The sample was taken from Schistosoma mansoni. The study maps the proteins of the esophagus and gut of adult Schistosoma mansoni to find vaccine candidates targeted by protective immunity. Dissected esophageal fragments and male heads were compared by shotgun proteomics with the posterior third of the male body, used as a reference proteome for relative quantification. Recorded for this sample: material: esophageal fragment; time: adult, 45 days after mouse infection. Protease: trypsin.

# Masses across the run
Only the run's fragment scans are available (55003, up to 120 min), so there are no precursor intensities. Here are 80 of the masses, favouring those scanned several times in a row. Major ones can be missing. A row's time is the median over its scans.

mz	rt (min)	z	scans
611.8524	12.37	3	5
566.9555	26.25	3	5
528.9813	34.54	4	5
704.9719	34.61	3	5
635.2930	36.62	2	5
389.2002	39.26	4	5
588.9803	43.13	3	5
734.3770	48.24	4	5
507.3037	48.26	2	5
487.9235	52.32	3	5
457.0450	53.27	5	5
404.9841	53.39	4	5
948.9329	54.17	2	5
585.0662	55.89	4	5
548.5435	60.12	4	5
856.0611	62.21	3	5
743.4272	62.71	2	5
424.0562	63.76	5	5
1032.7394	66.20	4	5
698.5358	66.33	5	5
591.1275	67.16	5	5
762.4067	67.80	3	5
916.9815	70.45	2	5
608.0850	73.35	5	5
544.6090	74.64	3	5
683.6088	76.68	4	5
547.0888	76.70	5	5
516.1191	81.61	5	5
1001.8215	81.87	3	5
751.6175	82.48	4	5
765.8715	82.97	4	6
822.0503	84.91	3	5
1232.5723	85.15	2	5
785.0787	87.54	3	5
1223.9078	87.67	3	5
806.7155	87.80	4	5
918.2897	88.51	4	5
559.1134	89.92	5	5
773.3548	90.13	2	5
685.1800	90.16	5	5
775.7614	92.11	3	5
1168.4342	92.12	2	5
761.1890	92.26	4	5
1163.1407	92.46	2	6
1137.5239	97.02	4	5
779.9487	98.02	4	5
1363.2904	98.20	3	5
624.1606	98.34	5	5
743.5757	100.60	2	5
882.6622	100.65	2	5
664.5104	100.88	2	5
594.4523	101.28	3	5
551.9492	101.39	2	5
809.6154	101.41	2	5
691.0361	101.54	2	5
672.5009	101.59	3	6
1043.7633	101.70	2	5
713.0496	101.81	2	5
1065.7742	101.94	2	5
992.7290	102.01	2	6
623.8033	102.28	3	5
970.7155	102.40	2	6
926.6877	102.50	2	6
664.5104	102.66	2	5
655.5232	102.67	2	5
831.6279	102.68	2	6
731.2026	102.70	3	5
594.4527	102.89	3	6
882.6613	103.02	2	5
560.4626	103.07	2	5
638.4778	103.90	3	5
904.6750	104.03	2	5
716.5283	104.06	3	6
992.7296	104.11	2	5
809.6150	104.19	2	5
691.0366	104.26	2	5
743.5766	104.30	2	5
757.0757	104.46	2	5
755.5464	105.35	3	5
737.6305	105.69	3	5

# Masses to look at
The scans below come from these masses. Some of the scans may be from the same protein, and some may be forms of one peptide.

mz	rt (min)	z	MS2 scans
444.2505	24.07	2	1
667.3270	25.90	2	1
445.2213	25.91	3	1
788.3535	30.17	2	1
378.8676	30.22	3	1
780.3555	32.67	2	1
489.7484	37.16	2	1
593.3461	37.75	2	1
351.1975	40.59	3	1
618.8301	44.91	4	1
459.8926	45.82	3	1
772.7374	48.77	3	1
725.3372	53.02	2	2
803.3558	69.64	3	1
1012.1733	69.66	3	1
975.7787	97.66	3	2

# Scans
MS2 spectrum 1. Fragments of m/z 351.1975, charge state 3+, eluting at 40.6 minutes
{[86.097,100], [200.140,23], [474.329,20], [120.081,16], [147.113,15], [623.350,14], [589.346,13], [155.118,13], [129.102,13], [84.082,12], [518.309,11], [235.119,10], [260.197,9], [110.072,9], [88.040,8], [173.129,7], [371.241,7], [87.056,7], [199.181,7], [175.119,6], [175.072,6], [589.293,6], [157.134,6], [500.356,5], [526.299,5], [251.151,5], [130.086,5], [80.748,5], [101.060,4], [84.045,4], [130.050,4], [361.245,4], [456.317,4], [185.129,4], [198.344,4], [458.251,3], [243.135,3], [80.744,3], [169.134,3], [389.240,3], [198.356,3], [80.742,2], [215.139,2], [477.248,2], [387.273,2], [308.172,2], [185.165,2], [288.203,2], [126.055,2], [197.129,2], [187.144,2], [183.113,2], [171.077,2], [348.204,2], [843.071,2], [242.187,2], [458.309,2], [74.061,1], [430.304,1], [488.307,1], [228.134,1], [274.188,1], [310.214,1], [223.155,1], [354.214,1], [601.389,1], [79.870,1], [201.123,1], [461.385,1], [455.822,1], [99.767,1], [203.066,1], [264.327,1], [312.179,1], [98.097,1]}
ID: DSIIPHLEK
Estimated confidence: favoured
Lower-ranked matches: none
From: Putative microtubule associated protein xmap215 (A0A3Q0KG40), if the peptide is right
What each peak is: 86.097: Imm-L/I | 147.113: y1 | 623.350: y5 | 129.102: y1-H2O | 84.082: Imm-K-NH3 | 110.072: Imm-H | 88.040: a1 | 175.072: a2 | 526.299: y4 | 130.086: y1-NH3 | 84.045: Imm-E-H2O | 389.240: y3 | 477.248: internal-PHLE | 348.204: internal-IPH | 74.061: y1(2+) | 203.066: b2 | 312.179: y5(2+)

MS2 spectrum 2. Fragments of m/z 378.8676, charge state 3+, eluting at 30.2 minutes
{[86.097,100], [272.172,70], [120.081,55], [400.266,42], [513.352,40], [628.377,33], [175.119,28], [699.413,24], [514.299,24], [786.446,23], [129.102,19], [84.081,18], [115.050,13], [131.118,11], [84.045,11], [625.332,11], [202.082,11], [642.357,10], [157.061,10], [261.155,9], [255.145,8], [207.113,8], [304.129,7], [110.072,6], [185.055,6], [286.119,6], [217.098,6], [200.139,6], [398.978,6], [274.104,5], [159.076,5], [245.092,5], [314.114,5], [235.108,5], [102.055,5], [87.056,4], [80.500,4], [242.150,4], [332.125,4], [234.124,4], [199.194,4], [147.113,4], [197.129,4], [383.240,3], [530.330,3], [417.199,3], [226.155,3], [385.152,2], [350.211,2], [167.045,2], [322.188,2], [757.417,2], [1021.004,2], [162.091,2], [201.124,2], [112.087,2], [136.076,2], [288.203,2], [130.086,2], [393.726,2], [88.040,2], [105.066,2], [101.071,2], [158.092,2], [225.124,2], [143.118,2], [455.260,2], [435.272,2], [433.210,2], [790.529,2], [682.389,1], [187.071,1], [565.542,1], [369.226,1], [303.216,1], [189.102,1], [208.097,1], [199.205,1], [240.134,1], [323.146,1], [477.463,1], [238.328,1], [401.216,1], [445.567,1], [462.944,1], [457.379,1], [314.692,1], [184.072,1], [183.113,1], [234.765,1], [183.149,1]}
ID: SNFSADLPKR
Estimated confidence: secure
Lower-ranked matches: none
From: Putative nadh-ubiquinone oxidoreductase 42 kD subunit (G4VN60)
What each peak is: 86.097: Imm-L/I | 120.081: Imm-F | 400.266: y3 | 513.352: y4 | 628.377: y5 | 175.119: y1 | 699.413: y6 | 786.446: y7 | 84.081: Imm-K-NH3 | 202.082: b2 | 207.113: internal-FS-CO | 185.055: b2-NH3 | 217.098: internal-FS-H2O | 274.104: internal-SAD | 159.076: internal-SA | 235.108: internal-FS | 87.056: Imm-N | 332.125: b3-NH3 | 383.240: y3-NH3 | 226.155: internal-PK | 350.211: y6(2+) | 112.087: Imm-R-NH3 | 393.726: y7(2+) | 88.040: Imm-D | 158.092: y1-NH3 | 682.389: y6-NH3 | 187.071: internal-AD | 303.216: y2 | 314.692: y5(2+) | 184.072: b2-H2O

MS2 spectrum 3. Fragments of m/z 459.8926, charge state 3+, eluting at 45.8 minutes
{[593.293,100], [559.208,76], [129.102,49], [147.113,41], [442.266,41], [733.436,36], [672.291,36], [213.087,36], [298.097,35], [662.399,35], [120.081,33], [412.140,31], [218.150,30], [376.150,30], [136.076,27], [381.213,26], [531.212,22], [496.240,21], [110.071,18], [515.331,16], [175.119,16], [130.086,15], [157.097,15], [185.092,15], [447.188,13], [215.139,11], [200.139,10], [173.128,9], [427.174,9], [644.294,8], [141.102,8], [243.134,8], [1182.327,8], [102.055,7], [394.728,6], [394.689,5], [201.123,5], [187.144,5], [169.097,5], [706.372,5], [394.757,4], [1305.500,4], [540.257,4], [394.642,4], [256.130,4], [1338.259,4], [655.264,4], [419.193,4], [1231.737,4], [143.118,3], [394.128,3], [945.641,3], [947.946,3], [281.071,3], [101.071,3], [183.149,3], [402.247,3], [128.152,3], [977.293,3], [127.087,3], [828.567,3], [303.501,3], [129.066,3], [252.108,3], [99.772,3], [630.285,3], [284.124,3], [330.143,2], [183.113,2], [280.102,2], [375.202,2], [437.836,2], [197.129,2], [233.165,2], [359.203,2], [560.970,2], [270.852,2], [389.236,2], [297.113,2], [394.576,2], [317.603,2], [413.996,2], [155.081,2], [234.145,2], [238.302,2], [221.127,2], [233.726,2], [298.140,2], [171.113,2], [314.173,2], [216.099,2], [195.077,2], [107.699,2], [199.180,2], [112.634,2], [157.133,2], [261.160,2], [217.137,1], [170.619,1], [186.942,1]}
ID: C(+57.02)HNFLLPDYAK
Estimated confidence: secure
Lower-ranked matches: none
From: Putative nadh-ubiquinone oxidoreductase 42 kD subunit (G4VN60)
What each peak is: 593.293: y5 | 559.208: b4 | 129.102: y1-H2O | 147.113: y1 | 672.291: b5 | 213.087: internal-PD | 298.097: b2 | 120.081: Imm-F | 412.140: b3 | 218.150: y2 | 376.150: internal-PDY | 136.076: Imm-Y | 381.213: y3 | 531.212: a4 | 496.240: y4 | 110.071: Imm-H | 130.086: y1-NH3 | 447.188: internal-PDYA | 200.139: y2-H2O | 644.294: a5 | 201.123: y2-NH3 | 706.372: y6 | 655.264: b5-NH3 | 394.128: b3-H2O | 252.108: internal-HN | 375.202: internal-NFL | 233.165: internal-FL-CO | 261.160: internal-FL
Probable second peptide in the scan: SPAFINLR [z=2] - 175.119: y1 | 185.092: b2 | 256.130: b3 | 402.247: y3 | 515.331: y4 | 662.399: y5 | 733.436: y6

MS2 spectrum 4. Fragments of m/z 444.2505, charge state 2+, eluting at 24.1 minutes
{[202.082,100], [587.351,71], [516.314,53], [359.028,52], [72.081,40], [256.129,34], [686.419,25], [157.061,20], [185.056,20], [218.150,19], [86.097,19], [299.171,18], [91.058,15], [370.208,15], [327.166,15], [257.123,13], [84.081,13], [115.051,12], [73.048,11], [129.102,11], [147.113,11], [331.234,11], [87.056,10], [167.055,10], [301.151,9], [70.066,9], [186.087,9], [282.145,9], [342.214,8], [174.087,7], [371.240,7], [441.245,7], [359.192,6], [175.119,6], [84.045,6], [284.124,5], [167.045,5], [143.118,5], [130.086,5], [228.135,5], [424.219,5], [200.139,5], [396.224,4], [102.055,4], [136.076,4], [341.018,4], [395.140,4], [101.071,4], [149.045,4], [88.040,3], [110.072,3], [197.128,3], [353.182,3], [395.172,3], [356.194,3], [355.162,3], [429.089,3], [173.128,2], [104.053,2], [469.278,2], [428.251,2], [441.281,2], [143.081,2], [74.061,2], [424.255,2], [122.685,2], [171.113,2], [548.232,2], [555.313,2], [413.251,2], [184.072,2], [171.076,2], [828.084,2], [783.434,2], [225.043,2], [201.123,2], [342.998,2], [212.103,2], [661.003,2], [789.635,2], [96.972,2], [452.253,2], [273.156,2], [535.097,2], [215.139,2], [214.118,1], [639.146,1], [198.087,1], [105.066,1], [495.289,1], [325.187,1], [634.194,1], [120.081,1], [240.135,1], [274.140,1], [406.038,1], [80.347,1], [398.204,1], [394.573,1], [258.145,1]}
ID: SNVAANLAK
Estimated confidence: secure
Lower-ranked matches: none
From: Putative nadh-ubiquinone oxidoreductase 42 kD subunit (G4VN60)
What each peak is: 202.082: b2 | 587.351: y6 | 516.314: y5 | 72.081: Imm-V | 686.419: y7 | 185.056: b2-NH3 | 218.150: y2 | 86.097: Imm-L/I | 299.171: internal-ANL | 370.208: internal-AANL | 257.123: internal-AAN | 84.081: Imm-K-NH3 | 129.102: y1-H2O | 147.113: y1 | 331.234: y3 | 87.056: Imm-N | 301.151: b3 | 186.087: internal-AN | 174.087: a2 | 284.124: b3-NH3 | 143.118: internal-VA-CO | 130.086: y1-NH3 | 228.135: internal-NL | 200.139: y2-H2O | 356.194: internal-NVAA | 355.162: b4-NH3 | 428.251: y4-NH3 | 143.081: internal-AA | 171.113: internal-VA | 184.072: b2-H2O | 783.434: y8-NH3 | 201.123: y2-NH3 | 273.156: a3 | 214.118: internal-NV

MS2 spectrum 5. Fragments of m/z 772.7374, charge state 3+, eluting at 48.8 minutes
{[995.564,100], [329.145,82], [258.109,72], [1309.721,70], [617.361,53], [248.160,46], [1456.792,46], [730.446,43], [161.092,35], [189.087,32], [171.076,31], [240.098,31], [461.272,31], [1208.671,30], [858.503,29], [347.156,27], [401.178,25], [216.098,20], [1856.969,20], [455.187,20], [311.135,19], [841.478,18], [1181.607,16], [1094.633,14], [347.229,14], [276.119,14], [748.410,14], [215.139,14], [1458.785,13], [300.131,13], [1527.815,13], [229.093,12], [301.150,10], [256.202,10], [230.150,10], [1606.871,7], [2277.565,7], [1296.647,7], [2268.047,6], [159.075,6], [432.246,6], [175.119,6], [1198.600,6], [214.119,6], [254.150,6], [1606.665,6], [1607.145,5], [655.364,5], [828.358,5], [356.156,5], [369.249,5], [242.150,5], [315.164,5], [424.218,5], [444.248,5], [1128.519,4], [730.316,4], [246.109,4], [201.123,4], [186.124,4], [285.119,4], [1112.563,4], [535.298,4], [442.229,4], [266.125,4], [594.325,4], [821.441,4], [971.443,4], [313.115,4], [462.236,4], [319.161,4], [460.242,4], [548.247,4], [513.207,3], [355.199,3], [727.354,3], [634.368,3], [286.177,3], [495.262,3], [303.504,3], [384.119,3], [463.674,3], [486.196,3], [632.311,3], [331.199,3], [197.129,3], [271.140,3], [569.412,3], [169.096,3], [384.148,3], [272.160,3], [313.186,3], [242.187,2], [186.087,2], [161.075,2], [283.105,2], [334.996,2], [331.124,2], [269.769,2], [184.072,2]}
ID: TSSAITNNAFTNVHQLGVNVTK
Estimated confidence: secure
Lower-ranked matches: none
From: Serine/threonine protein phosphatase 2A regulatory subunit (G4V7Y4)
What each peak is: 995.564: y9 | 329.145: b4-H2O | 258.109: b3-H2O | 1309.721: y12 | 617.361: y6 | 248.160: y2 | 1456.792: y13 | 730.446: y7 | 161.092: a2 | 189.087: b2 | 171.076: b2-H2O | 461.272: y4 | 1208.671: y11 | 858.503: y8 | 347.156: b4 | 401.178: internal-TNNA | 216.098: internal-TN | 1856.969: y17 | 841.478: y8-NH3 | 1094.633: y10 | 347.229: y3 | 276.119: b3 | 215.139: internal-IT | 300.131: internal-NNA | 1527.815: y14 | 229.093: internal-NN | 230.150: y2-H2O | 159.075: internal-SA | 432.246: a5 | 214.119: internal-NV | 655.364: y12(2+) | 242.150: internal-QL | 315.164: internal-TNV | 444.248: y4-NH3 | 246.109: internal-SSA | 201.123: internal-VT | 186.124: internal-NV-CO | 442.229: b5-H2O | 266.125: internal-HQ | 821.441: y15(2+) | 462.236: internal-FTNV | 319.161: a4 | 460.242: b5 | 286.177: internal-AIT | 197.129: internal-IT-H2O | 271.140: internal-GVN | 272.160: y5-NH3(2+) | 313.186: internal-VNV | 186.087: internal-NA

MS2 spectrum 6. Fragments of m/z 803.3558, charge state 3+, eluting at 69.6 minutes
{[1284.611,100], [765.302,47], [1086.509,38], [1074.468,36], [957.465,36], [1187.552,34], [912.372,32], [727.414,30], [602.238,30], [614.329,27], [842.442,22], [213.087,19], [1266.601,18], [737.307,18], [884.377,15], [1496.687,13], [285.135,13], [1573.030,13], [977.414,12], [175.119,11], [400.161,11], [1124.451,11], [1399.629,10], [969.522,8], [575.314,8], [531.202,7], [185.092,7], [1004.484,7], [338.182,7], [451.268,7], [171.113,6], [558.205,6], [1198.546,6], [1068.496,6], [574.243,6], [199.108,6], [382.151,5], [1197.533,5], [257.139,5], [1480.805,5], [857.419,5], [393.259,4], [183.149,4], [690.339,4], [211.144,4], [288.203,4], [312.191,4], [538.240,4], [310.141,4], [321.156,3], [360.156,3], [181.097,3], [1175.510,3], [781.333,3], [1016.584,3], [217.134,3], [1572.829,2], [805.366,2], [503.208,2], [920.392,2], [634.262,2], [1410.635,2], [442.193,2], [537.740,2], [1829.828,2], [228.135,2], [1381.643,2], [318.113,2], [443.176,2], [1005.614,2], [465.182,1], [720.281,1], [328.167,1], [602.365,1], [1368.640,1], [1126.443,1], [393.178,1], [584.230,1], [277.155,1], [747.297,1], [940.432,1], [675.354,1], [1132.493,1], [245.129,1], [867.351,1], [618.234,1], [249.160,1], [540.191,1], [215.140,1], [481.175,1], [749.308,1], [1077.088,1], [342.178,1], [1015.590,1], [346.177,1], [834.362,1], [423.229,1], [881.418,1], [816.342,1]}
ID: HFDMAYFPDPTEDDIYIYR
Estimated confidence: secure
Lower-ranked matches: none
From: Putative nadh-ubiquinone oxidoreductase 42 kD subunit (G4VN60)
What each peak is: 1284.611: y10 | 765.302: b6 | 1086.509: y8 | 957.465: y7 | 1187.552: y9 | 912.372: b7 | 727.414: y5 | 602.238: b5 | 614.329: y4 | 842.442: y6 | 213.087: internal-PD | 1266.601: y10-H2O | 737.307: a6 | 884.377: a7 | 1496.687: y12 | 285.135: b2 | 175.119: y1 | 400.161: b3 | 1124.451: b9 | 1399.629: y11 | 531.202: b4 | 185.092: internal-PD-CO | 338.182: y2 | 451.268: y3 | 171.113: internal-PT-CO | 558.205: internal-PTEDD | 1068.496: y8-H2O | 574.243: a5 | 199.108: internal-PT | 382.151: b3-H2O | 257.139: a2 | 310.141: internal-PDP | 321.156: y2-NH3 | 360.156: internal-FPD | 181.097: internal-PT-H2O | 217.134: internal-FP-CO | 503.208: a4 | 318.113: internal-DMA | 443.176: internal-DPTE | 465.182: internal-FDMA | 584.230: b5-H2O | 277.155: internal-IY | 747.297: b6-H2O | 940.432: y7-NH3 | 245.129: internal-FP | 249.160: internal-IY-CO | 481.175: internal-DMAY

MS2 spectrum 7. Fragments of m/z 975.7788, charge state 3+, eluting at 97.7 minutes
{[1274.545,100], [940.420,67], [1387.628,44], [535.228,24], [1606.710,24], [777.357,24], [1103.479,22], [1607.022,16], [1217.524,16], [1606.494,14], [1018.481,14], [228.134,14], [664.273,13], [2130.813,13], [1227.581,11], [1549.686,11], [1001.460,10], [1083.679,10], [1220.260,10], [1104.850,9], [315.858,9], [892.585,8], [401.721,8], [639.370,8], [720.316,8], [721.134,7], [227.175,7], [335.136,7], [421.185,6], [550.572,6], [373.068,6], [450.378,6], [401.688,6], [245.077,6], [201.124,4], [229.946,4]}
ID: NLTDEFLNAYEDILGNYYIENMDR
Estimated confidence: secure
Lower-ranked matches: none
From: Putative nadh-ubiquinone oxidoreductase 42 kD subunit (G4VN60)
What each peak is: 1274.545: y10 | 940.420: y7 | 1387.628: y11 | 535.228: y4 | 777.357: y6 | 1103.479: y8 | 1217.524: y9 | 1018.481: b9 | 228.134: b2 | 664.273: y5 | 1001.460: b9-NH3 | 720.316: b6 | 227.175: internal-IL | 335.136: internal-GNY | 421.185: y3 | 245.077: internal-DE

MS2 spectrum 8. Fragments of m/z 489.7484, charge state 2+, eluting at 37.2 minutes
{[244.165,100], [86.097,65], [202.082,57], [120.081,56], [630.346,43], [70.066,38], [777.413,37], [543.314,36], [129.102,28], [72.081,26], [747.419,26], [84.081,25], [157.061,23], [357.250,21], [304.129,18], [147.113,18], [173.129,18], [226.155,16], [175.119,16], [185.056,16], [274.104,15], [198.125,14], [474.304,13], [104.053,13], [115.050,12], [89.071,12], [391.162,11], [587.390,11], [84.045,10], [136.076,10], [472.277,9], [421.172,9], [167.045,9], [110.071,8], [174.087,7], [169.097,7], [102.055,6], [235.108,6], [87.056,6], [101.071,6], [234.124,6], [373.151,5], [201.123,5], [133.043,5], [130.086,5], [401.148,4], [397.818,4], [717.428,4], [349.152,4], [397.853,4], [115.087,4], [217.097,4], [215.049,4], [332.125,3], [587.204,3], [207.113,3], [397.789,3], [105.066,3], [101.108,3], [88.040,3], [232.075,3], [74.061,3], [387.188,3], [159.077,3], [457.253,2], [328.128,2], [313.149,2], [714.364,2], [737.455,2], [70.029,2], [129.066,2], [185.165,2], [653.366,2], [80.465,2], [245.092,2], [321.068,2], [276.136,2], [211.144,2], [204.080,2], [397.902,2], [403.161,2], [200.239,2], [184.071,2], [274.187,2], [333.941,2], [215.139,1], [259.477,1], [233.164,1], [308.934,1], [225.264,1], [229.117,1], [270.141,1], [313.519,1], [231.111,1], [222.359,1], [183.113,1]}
Compared with scan 2, the neutral mass is about 156.10 Da lighter. Shared peaks include that scan's b2. Moved by the same mass: scan 2's y2 to 147.113 (y1 here), y3 to 244.165 (y2 here), y4 to 357.250 (y3 here), y5 to 472.277 (y4 here), y6 to 543.314 (y5 here).
ID: SNFSADLPK
Estimated confidence: secure
Lower-ranked matches: none
From: Putative nadh-ubiquinone oxidoreductase 42 kD subunit (G4VN60)
What each peak is: 244.165: y2 | 86.097: Imm-L/I | 202.082: b2 | 120.081: Imm-F | 630.346: y6 | 70.066: Imm-P | 777.413: y7 | 543.314: y5 | 129.102: y1-H2O | 84.081: Imm-K-NH3 | 357.250: y3 | 147.113: y1 | 226.155: y2-H2O | 185.056: b2-NH3 | 274.104: internal-SAD | 472.277: y4 | 421.172: internal-FSAD | 174.087: a2 | 235.108: internal-FS | 87.056: Imm-N | 201.123: internal-DL-CO | 130.086: y1-NH3 | 349.152: b3 | 217.097: internal-FS-H2O | 332.125: b3-NH3 | 207.113: internal-FS-CO | 101.108: Imm-K | 88.040: Imm-D | 387.188: internal-SADL | 159.077: internal-SA | 211.144: internal-LP | 184.071: b2-H2O | 229.117: internal-DL

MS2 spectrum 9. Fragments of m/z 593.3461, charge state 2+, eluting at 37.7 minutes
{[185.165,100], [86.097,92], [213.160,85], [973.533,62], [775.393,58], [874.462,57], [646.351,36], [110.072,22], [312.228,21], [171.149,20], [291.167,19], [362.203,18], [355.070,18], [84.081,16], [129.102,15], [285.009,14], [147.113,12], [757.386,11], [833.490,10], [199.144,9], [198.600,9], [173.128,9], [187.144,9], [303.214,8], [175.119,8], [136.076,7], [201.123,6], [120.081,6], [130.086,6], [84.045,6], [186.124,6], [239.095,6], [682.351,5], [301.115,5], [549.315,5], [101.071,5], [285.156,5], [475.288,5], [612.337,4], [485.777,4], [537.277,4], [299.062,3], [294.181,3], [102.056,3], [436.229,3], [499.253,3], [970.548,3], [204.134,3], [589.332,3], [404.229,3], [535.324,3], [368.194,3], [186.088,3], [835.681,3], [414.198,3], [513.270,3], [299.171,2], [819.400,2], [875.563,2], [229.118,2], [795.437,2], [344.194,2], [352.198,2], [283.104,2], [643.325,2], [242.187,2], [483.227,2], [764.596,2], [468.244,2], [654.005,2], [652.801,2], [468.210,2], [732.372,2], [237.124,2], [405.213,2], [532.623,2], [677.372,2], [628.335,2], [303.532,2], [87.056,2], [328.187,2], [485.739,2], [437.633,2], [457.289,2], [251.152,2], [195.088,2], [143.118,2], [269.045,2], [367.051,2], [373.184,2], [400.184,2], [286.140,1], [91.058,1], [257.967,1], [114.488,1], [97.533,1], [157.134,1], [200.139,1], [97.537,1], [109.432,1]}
ID: VIVVEGNIASGK
Estimated confidence: secure
Lower-ranked matches: none
From: Putative nadh-ubiquinone oxidoreductase 42 kD subunit (G4VN60)
What each peak is: 185.165: a2 | 86.097: Imm-L/I | 213.160: b2 | 973.533: y10 | 775.393: y8 | 874.462: y9 | 646.351: y7 | 312.228: b3 | 171.149: internal-VV-CO | 291.167: y3 | 362.203: y4 | 84.081: Imm-K-NH3 | 129.102: y1-H2O | 147.113: y1 | 757.386: y8-H2O | 199.144: internal-VV | 201.123: internal-VE-CO | 130.086: y1-NH3 | 84.045: Imm-E-H2O | 186.124: y2-H2O | 301.115: internal-EGN | 285.156: internal-GNI | 475.288: y5 | 102.056: Imm-E | 204.134: y2 | 589.332: y6 | 414.198: internal-EGNI | 299.171: internal-NIA | 229.118: internal-VE | 344.194: y4-H2O | 283.104: internal-EGN-H2O | 628.335: y7-H2O | 87.056: Imm-N | 328.187: internal-VVE | 400.184: internal-VEGN | 286.140: internal-VEG
Probable second peptide in the scan: TIHGQIIQFK [z=2] - 294.181: y2 | 352.198: b3 | 535.324: y4 | 537.277: b5 | 833.490: y7 | 970.548: y8

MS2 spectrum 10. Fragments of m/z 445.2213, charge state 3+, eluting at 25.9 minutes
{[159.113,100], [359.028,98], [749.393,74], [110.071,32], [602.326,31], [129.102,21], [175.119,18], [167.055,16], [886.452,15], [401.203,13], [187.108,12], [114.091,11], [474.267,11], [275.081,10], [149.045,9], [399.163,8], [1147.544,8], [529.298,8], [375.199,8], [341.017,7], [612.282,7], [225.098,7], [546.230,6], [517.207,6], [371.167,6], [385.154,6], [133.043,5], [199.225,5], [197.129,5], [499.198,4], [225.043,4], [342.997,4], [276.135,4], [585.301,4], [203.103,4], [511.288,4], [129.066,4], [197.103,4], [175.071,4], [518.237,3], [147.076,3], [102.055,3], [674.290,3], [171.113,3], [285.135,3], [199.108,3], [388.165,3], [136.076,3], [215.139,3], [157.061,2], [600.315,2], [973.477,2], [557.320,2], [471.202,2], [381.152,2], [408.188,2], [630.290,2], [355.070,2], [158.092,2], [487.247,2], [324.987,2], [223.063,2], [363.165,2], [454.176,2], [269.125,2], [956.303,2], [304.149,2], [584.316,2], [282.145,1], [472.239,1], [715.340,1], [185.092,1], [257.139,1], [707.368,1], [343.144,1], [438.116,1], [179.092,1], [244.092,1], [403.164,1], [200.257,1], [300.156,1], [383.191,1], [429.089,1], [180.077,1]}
ID: SVSSSHFQVAER
Estimated confidence: secure
Lower-ranked matches: none
From: Serine/threonine protein phosphatase 2A regulatory subunit (G4V7Y4)
What each peak is: 159.113: a2 | 749.393: y6 | 110.071: Imm-H | 602.326: y5 | 175.119: y1 | 886.452: y7 | 187.108: b2 | 474.267: y4 | 399.163: internal-SSSH | 1147.544: y10 | 375.199: y3 | 225.098: internal-SH | 276.135: internal-FQ | 585.301: y5-NH3 | 197.103: internal-SH-CO | 175.071: internal-SS | 147.076: internal-SS-CO | 102.055: Imm-E | 171.113: internal-VA | 285.135: internal-HF | 157.061: internal-SS-H2O | 973.477: y8 | 158.092: y1-NH3 | 487.247: y8(2+) | 584.316: y5-H2O | 282.145: internal-VAE-H2O | 257.139: internal-HF-CO | 300.156: internal-VAE

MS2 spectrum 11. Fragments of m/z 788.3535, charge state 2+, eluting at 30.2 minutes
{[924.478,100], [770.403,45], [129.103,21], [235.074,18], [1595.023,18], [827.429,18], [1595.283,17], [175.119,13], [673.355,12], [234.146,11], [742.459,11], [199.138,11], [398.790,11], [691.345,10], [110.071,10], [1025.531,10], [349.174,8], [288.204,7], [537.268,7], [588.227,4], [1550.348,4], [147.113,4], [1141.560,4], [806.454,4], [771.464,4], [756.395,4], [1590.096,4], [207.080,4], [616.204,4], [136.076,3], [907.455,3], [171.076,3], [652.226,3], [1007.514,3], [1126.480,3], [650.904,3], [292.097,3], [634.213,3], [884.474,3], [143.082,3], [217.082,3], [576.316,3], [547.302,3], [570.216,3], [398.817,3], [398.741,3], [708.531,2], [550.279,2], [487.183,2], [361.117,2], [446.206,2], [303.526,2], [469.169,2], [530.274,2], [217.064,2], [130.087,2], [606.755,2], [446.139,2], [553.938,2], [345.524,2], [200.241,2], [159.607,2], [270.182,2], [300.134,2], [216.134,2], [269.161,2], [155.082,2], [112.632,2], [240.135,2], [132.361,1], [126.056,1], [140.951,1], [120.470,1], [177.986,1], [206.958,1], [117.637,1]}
ID: M(+15.99)SGSGDTPGPPNIDSK
Estimated confidence: secure
Lower-ranked matches: none
From: Serine/threonine protein phosphatase 2A regulatory subunit (G4V7Y4)
What each peak is: 924.478: y9 | 770.403: y7 | 129.103: y1-H2O | 235.074: b2 | 827.429: y8 | 673.355: y6 | 234.146: y2 | 1025.531: y10 | 349.174: y3 | 537.268: internal-PPNID | 588.227: b7-CH4SO | 147.113: y1 | 207.080: a2 | 907.455: y9-NH3 | 171.076: b2-CH4SO | 652.226: b7 | 1007.514: y10-H2O | 292.097: b3 | 634.213: b7-H2O | 217.082: internal-DT | 576.316: internal-PGPPNI | 487.183: b6-CH4SO | 361.117: b4-H2O | 217.064: b2-H2O | 130.087: y1-NH3 | 216.134: y2-H2O | 155.082: internal-PG

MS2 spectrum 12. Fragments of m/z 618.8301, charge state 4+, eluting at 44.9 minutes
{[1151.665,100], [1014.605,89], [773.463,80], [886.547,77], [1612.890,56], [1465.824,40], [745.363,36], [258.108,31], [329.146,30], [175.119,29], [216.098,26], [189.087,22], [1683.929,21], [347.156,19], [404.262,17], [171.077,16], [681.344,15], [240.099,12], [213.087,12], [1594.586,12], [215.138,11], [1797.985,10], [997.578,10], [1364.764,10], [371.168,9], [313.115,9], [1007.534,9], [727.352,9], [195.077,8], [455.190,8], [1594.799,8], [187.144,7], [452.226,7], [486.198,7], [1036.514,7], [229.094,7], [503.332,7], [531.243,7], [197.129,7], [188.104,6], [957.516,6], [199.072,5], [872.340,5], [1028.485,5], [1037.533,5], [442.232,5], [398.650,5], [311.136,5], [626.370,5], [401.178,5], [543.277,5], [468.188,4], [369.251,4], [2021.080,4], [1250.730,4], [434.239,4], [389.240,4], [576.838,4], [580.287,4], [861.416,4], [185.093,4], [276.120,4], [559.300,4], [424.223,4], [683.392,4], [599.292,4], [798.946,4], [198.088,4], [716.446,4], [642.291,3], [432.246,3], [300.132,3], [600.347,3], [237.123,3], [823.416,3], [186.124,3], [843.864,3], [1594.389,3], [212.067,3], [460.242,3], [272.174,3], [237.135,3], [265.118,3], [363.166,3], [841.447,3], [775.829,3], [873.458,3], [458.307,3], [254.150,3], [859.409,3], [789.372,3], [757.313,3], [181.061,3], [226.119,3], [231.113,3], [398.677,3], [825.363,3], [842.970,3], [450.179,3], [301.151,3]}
Compared with scan 5, this peptide measures about 156.10 Da heavier. Recurring here: that scan's b2, b3, b4 and b5. Shifted by that mass: that scan's y2 to 404.262 (y3 here), y3 to 503.332 (y4 here), y6 to 773.463 (y7 here), y7 to 886.547 (y8 here), y8 to 1014.605 (y9 here).
ID: TSSAITNNAFTNVHQLGVNVTKR
Estimated confidence: secure
Lower-ranked matches: none
From: Serine/threonine protein phosphatase 2A regulatory subunit (G4V7Y4)
What each peak is: 1151.665: y10 | 1014.605: y9 | 773.463: y7 | 886.547: y8 | 1612.890: y14 | 1465.824: y13 | 258.108: b3-H2O | 329.146: b4-H2O | 175.119: y1 | 216.098: internal-TN | 189.087: b2 | 1683.929: y15 | 347.156: b4 | 404.262: y3 | 171.077: b2-H2O | 215.138: internal-IT | 1797.985: y16 | 997.578: y9-NH3 | 1364.764: y12 | 187.144: internal-IT-CO | 452.226: internal-TNVH | 229.094: internal-NN | 503.332: y4 | 197.129: internal-IT-H2O | 188.104: internal-TN-CO | 442.232: b5-H2O | 401.178: internal-TNNA | 543.277: b6-H2O | 1250.730: y11 | 276.120: b3 | 198.088: internal-TN-H2O | 716.446: y6 | 432.246: a5 | 300.132: internal-NNA | 600.347: y5-NH3 | 460.242: b5 | 237.135: internal-VH | 363.166: internal-FTN | 789.372: b8

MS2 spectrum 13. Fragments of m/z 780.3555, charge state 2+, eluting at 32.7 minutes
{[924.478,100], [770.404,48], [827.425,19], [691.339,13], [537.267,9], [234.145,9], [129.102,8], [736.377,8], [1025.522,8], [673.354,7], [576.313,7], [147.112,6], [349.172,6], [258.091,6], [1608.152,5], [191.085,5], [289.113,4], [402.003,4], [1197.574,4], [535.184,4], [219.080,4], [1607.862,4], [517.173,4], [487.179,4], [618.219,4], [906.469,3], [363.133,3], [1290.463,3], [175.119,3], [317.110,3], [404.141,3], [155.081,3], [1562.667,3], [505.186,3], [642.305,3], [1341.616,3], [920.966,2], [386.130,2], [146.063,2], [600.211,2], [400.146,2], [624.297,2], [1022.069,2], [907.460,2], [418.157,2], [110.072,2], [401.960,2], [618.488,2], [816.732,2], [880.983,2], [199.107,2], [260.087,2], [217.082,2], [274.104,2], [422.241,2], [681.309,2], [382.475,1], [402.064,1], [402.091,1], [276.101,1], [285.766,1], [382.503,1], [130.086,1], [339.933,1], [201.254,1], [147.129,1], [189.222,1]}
Relative to scan 11, the neutral mass is about 16.00 Da lighter. Shared peaks include scan 11's y1, y2, y3, y6, y7, y8, y9 and y10. Shifted by that mass: scan 11's b2 to 219.080, b3 to 276.101.
ID: MSGSGDTPGPPNIDSK
Estimated confidence: secure
Lower-ranked matches: none
From: Serine/threonine protein phosphatase 2A regulatory subunit (G4V7Y4)
What each peak is: 924.478: y9 | 770.404: y7 | 827.425: y8 | 537.267: internal-PPNID | 234.145: y2 | 129.102: y1-H2O | 1025.522: y10 | 673.354: y6 | 576.313: internal-PGPPNI | 147.112: y1 | 349.172: y3 | 258.091: b3-H2O | 191.085: a2 | 289.113: internal-SGSG | 1197.574: y12 | 535.184: b6 | 219.080: b2 | 517.173: b6-H2O | 618.219: b7-H2O | 906.469: y9-H2O | 363.133: b4 | 317.110: internal-GSGD | 155.081: internal-PG | 1341.616: y14 | 624.297: internal-PPNIDS | 907.460: y9-NH3 | 199.107: internal-TP | 260.087: internal-SGD | 217.082: internal-DT | 274.104: internal-GDT | 422.241: internal-PPNI | 276.101: b3 | 130.086: y1-NH3

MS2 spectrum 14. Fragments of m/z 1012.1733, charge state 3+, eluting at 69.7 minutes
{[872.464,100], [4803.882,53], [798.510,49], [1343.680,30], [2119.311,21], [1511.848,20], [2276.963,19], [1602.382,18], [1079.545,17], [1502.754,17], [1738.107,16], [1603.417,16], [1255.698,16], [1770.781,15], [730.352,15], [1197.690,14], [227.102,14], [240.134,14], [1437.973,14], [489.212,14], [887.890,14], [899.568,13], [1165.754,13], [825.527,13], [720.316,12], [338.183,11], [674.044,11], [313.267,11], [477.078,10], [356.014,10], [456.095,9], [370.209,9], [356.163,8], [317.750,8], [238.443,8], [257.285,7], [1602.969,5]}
ID: unidentified

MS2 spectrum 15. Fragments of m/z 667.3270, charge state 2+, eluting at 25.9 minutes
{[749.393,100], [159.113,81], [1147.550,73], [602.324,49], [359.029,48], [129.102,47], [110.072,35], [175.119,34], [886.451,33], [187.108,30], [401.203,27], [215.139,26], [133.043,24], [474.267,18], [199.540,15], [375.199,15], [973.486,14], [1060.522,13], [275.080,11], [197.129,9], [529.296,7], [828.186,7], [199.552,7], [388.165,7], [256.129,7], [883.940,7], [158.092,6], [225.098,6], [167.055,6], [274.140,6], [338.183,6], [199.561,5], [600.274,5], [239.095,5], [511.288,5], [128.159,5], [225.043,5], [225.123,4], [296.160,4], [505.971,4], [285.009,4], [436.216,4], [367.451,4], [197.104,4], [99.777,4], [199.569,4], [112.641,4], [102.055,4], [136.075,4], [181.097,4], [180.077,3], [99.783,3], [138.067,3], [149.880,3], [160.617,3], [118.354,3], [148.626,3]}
Same neutral mass as scan 10, in a different charge state and at about the same time. Recurring here: that scan's y1, y3, y4, y5, y6, y7, y8 and y10.
ID: SVSSSHFQVAER
Estimated confidence: secure
Lower-ranked matches: none
From: Serine/threonine protein phosphatase 2A regulatory subunit (G4V7Y4)
What each peak is: 749.393: y6 | 159.113: a2 | 1147.550: y10 | 602.324: y5 | 110.072: Imm-H | 175.119: y1 | 886.451: y7 | 187.108: b2 | 474.267: y4 | 375.199: y3 | 973.486: y8 | 1060.522: y9 | 256.129: b3-H2O | 158.092: y1-NH3 | 225.098: internal-SH | 274.140: b3 | 197.104: internal-SH-CO | 102.055: Imm-E

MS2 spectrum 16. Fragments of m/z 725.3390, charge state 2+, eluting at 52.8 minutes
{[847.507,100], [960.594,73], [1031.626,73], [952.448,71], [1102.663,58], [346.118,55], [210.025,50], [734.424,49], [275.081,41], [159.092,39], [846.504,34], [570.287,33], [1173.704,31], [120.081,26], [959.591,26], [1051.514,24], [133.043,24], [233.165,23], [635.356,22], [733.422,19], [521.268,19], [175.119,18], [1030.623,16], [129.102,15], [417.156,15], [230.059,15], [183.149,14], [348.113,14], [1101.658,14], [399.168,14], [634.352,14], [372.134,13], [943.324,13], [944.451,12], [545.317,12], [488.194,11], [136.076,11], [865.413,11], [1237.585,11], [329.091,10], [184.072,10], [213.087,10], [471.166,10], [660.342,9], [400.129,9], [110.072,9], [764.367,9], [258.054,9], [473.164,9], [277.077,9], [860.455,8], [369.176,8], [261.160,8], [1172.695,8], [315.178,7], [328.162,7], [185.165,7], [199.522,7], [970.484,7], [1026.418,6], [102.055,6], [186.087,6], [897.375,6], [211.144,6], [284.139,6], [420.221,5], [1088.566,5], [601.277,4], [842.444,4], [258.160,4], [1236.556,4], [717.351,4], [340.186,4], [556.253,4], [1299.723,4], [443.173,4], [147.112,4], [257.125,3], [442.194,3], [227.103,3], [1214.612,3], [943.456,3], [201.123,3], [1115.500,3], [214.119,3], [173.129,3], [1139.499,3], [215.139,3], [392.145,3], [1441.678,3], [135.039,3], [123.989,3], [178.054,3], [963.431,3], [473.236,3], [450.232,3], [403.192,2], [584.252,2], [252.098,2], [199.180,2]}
ID: DPWVSTWQTSSR
Estimated confidence: probable
Lower-ranked matches: none
From: non-specific serine/threonine protein kinase (A0A5K4F0F8)
What each peak is: 952.448: y8 | 159.092: Imm-W | 1051.514: y9 | 175.119: y1 | 399.168: b3 | 865.413: y7 | 1237.585: y10 | 213.087: b2 | 764.367: y6 | 450.232: y4
Probable second peptide in the scan: C(+57.02)NAAAIIVITTSGR [z=2] - 275.081: b2 | 346.118: b3 | 417.156: b4 | 420.221: y4 | 488.194: b5 | 521.268: y5 | 601.277: b6 | 634.352: y6 | 733.422: y7 | 846.504: y8 | 959.591: y9 | 1030.623: y10 | 1101.658: y11 | 1172.695: y12

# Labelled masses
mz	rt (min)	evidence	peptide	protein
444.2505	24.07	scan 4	SNVAANLAK	Putative nadh-ubiquinone oxidoreductase 42 kD subunit (G4VN60)
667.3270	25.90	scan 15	SVSSSHFQVAER	Serine/threonine protein phosphatase 2A regulatory subunit (G4V7Y4)
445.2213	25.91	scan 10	SVSSSHFQVAER	Serine/threonine protein phosphatase 2A regulatory subunit (G4V7Y4)
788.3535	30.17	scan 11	M(+15.99)SGSGDTPGPPNIDSK	Serine/threonine protein phosphatase 2A regulatory subunit (G4V7Y4)
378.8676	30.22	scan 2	SNFSADLPKR	Putative nadh-ubiquinone oxidoreductase 42 kD subunit (G4VN60)
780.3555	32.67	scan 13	MSGSGDTPGPPNIDSK	Serine/threonine protein phosphatase 2A regulatory subunit (G4V7Y4)
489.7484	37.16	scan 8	SNFSADLPK	Putative nadh-ubiquinone oxidoreductase 42 kD subunit (G4VN60)
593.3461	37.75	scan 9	VIVVEGNIASGK	Putative nadh-ubiquinone oxidoreductase 42 kD subunit (G4VN60)
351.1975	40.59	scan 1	DSIIPHLEK (uncertain)	Putative microtubule associated protein xmap215 (A0A3Q0KG40), if the peptide is right
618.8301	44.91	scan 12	TSSAITNNAFTNVHQLGVNVTKR	Serine/threonine protein phosphatase 2A regulatory subunit (G4V7Y4)
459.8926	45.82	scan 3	C(+57.02)HNFLLPDYAK	Putative nadh-ubiquinone oxidoreductase 42 kD subunit (G4VN60)
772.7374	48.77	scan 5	TSSAITNNAFTNVHQLGVNVTK	Serine/threonine protein phosphatase 2A regulatory subunit (G4V7Y4)
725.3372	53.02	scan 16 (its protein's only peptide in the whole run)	DPWVSTWQTSSR	non-specific serine/threonine protein kinase (A0A5K4F0F8) (rests on one peptide)
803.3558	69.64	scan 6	HFDMAYFPDPTEDDIYIYR	Putative nadh-ubiquinone oxidoreductase 42 kD subunit (G4VN60)
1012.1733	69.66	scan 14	unknown	-
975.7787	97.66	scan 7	NLTDEFLNAYEDILGNYYIENMDR	Putative nadh-ubiquinone oxidoreductase 42 kD subunit (G4VN60)

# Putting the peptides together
- Scans 2, 3, 4, 6, 7, 8 and 9: 7 peptides of Putative nadh-ubiquinone oxidoreductase 42 kD subunit (G4VN60). These scans cover residues 69-108, 118-128, 250-273 and 405-414 of its 418 residues.
- Scans 5, 10, 11, 12, 13 and 15: 4 peptides of Serine/threonine protein phosphatase 2A regulatory subunit (G4V7Y4). These scans cover residues 345-356 and 449-487 of its 487 residues.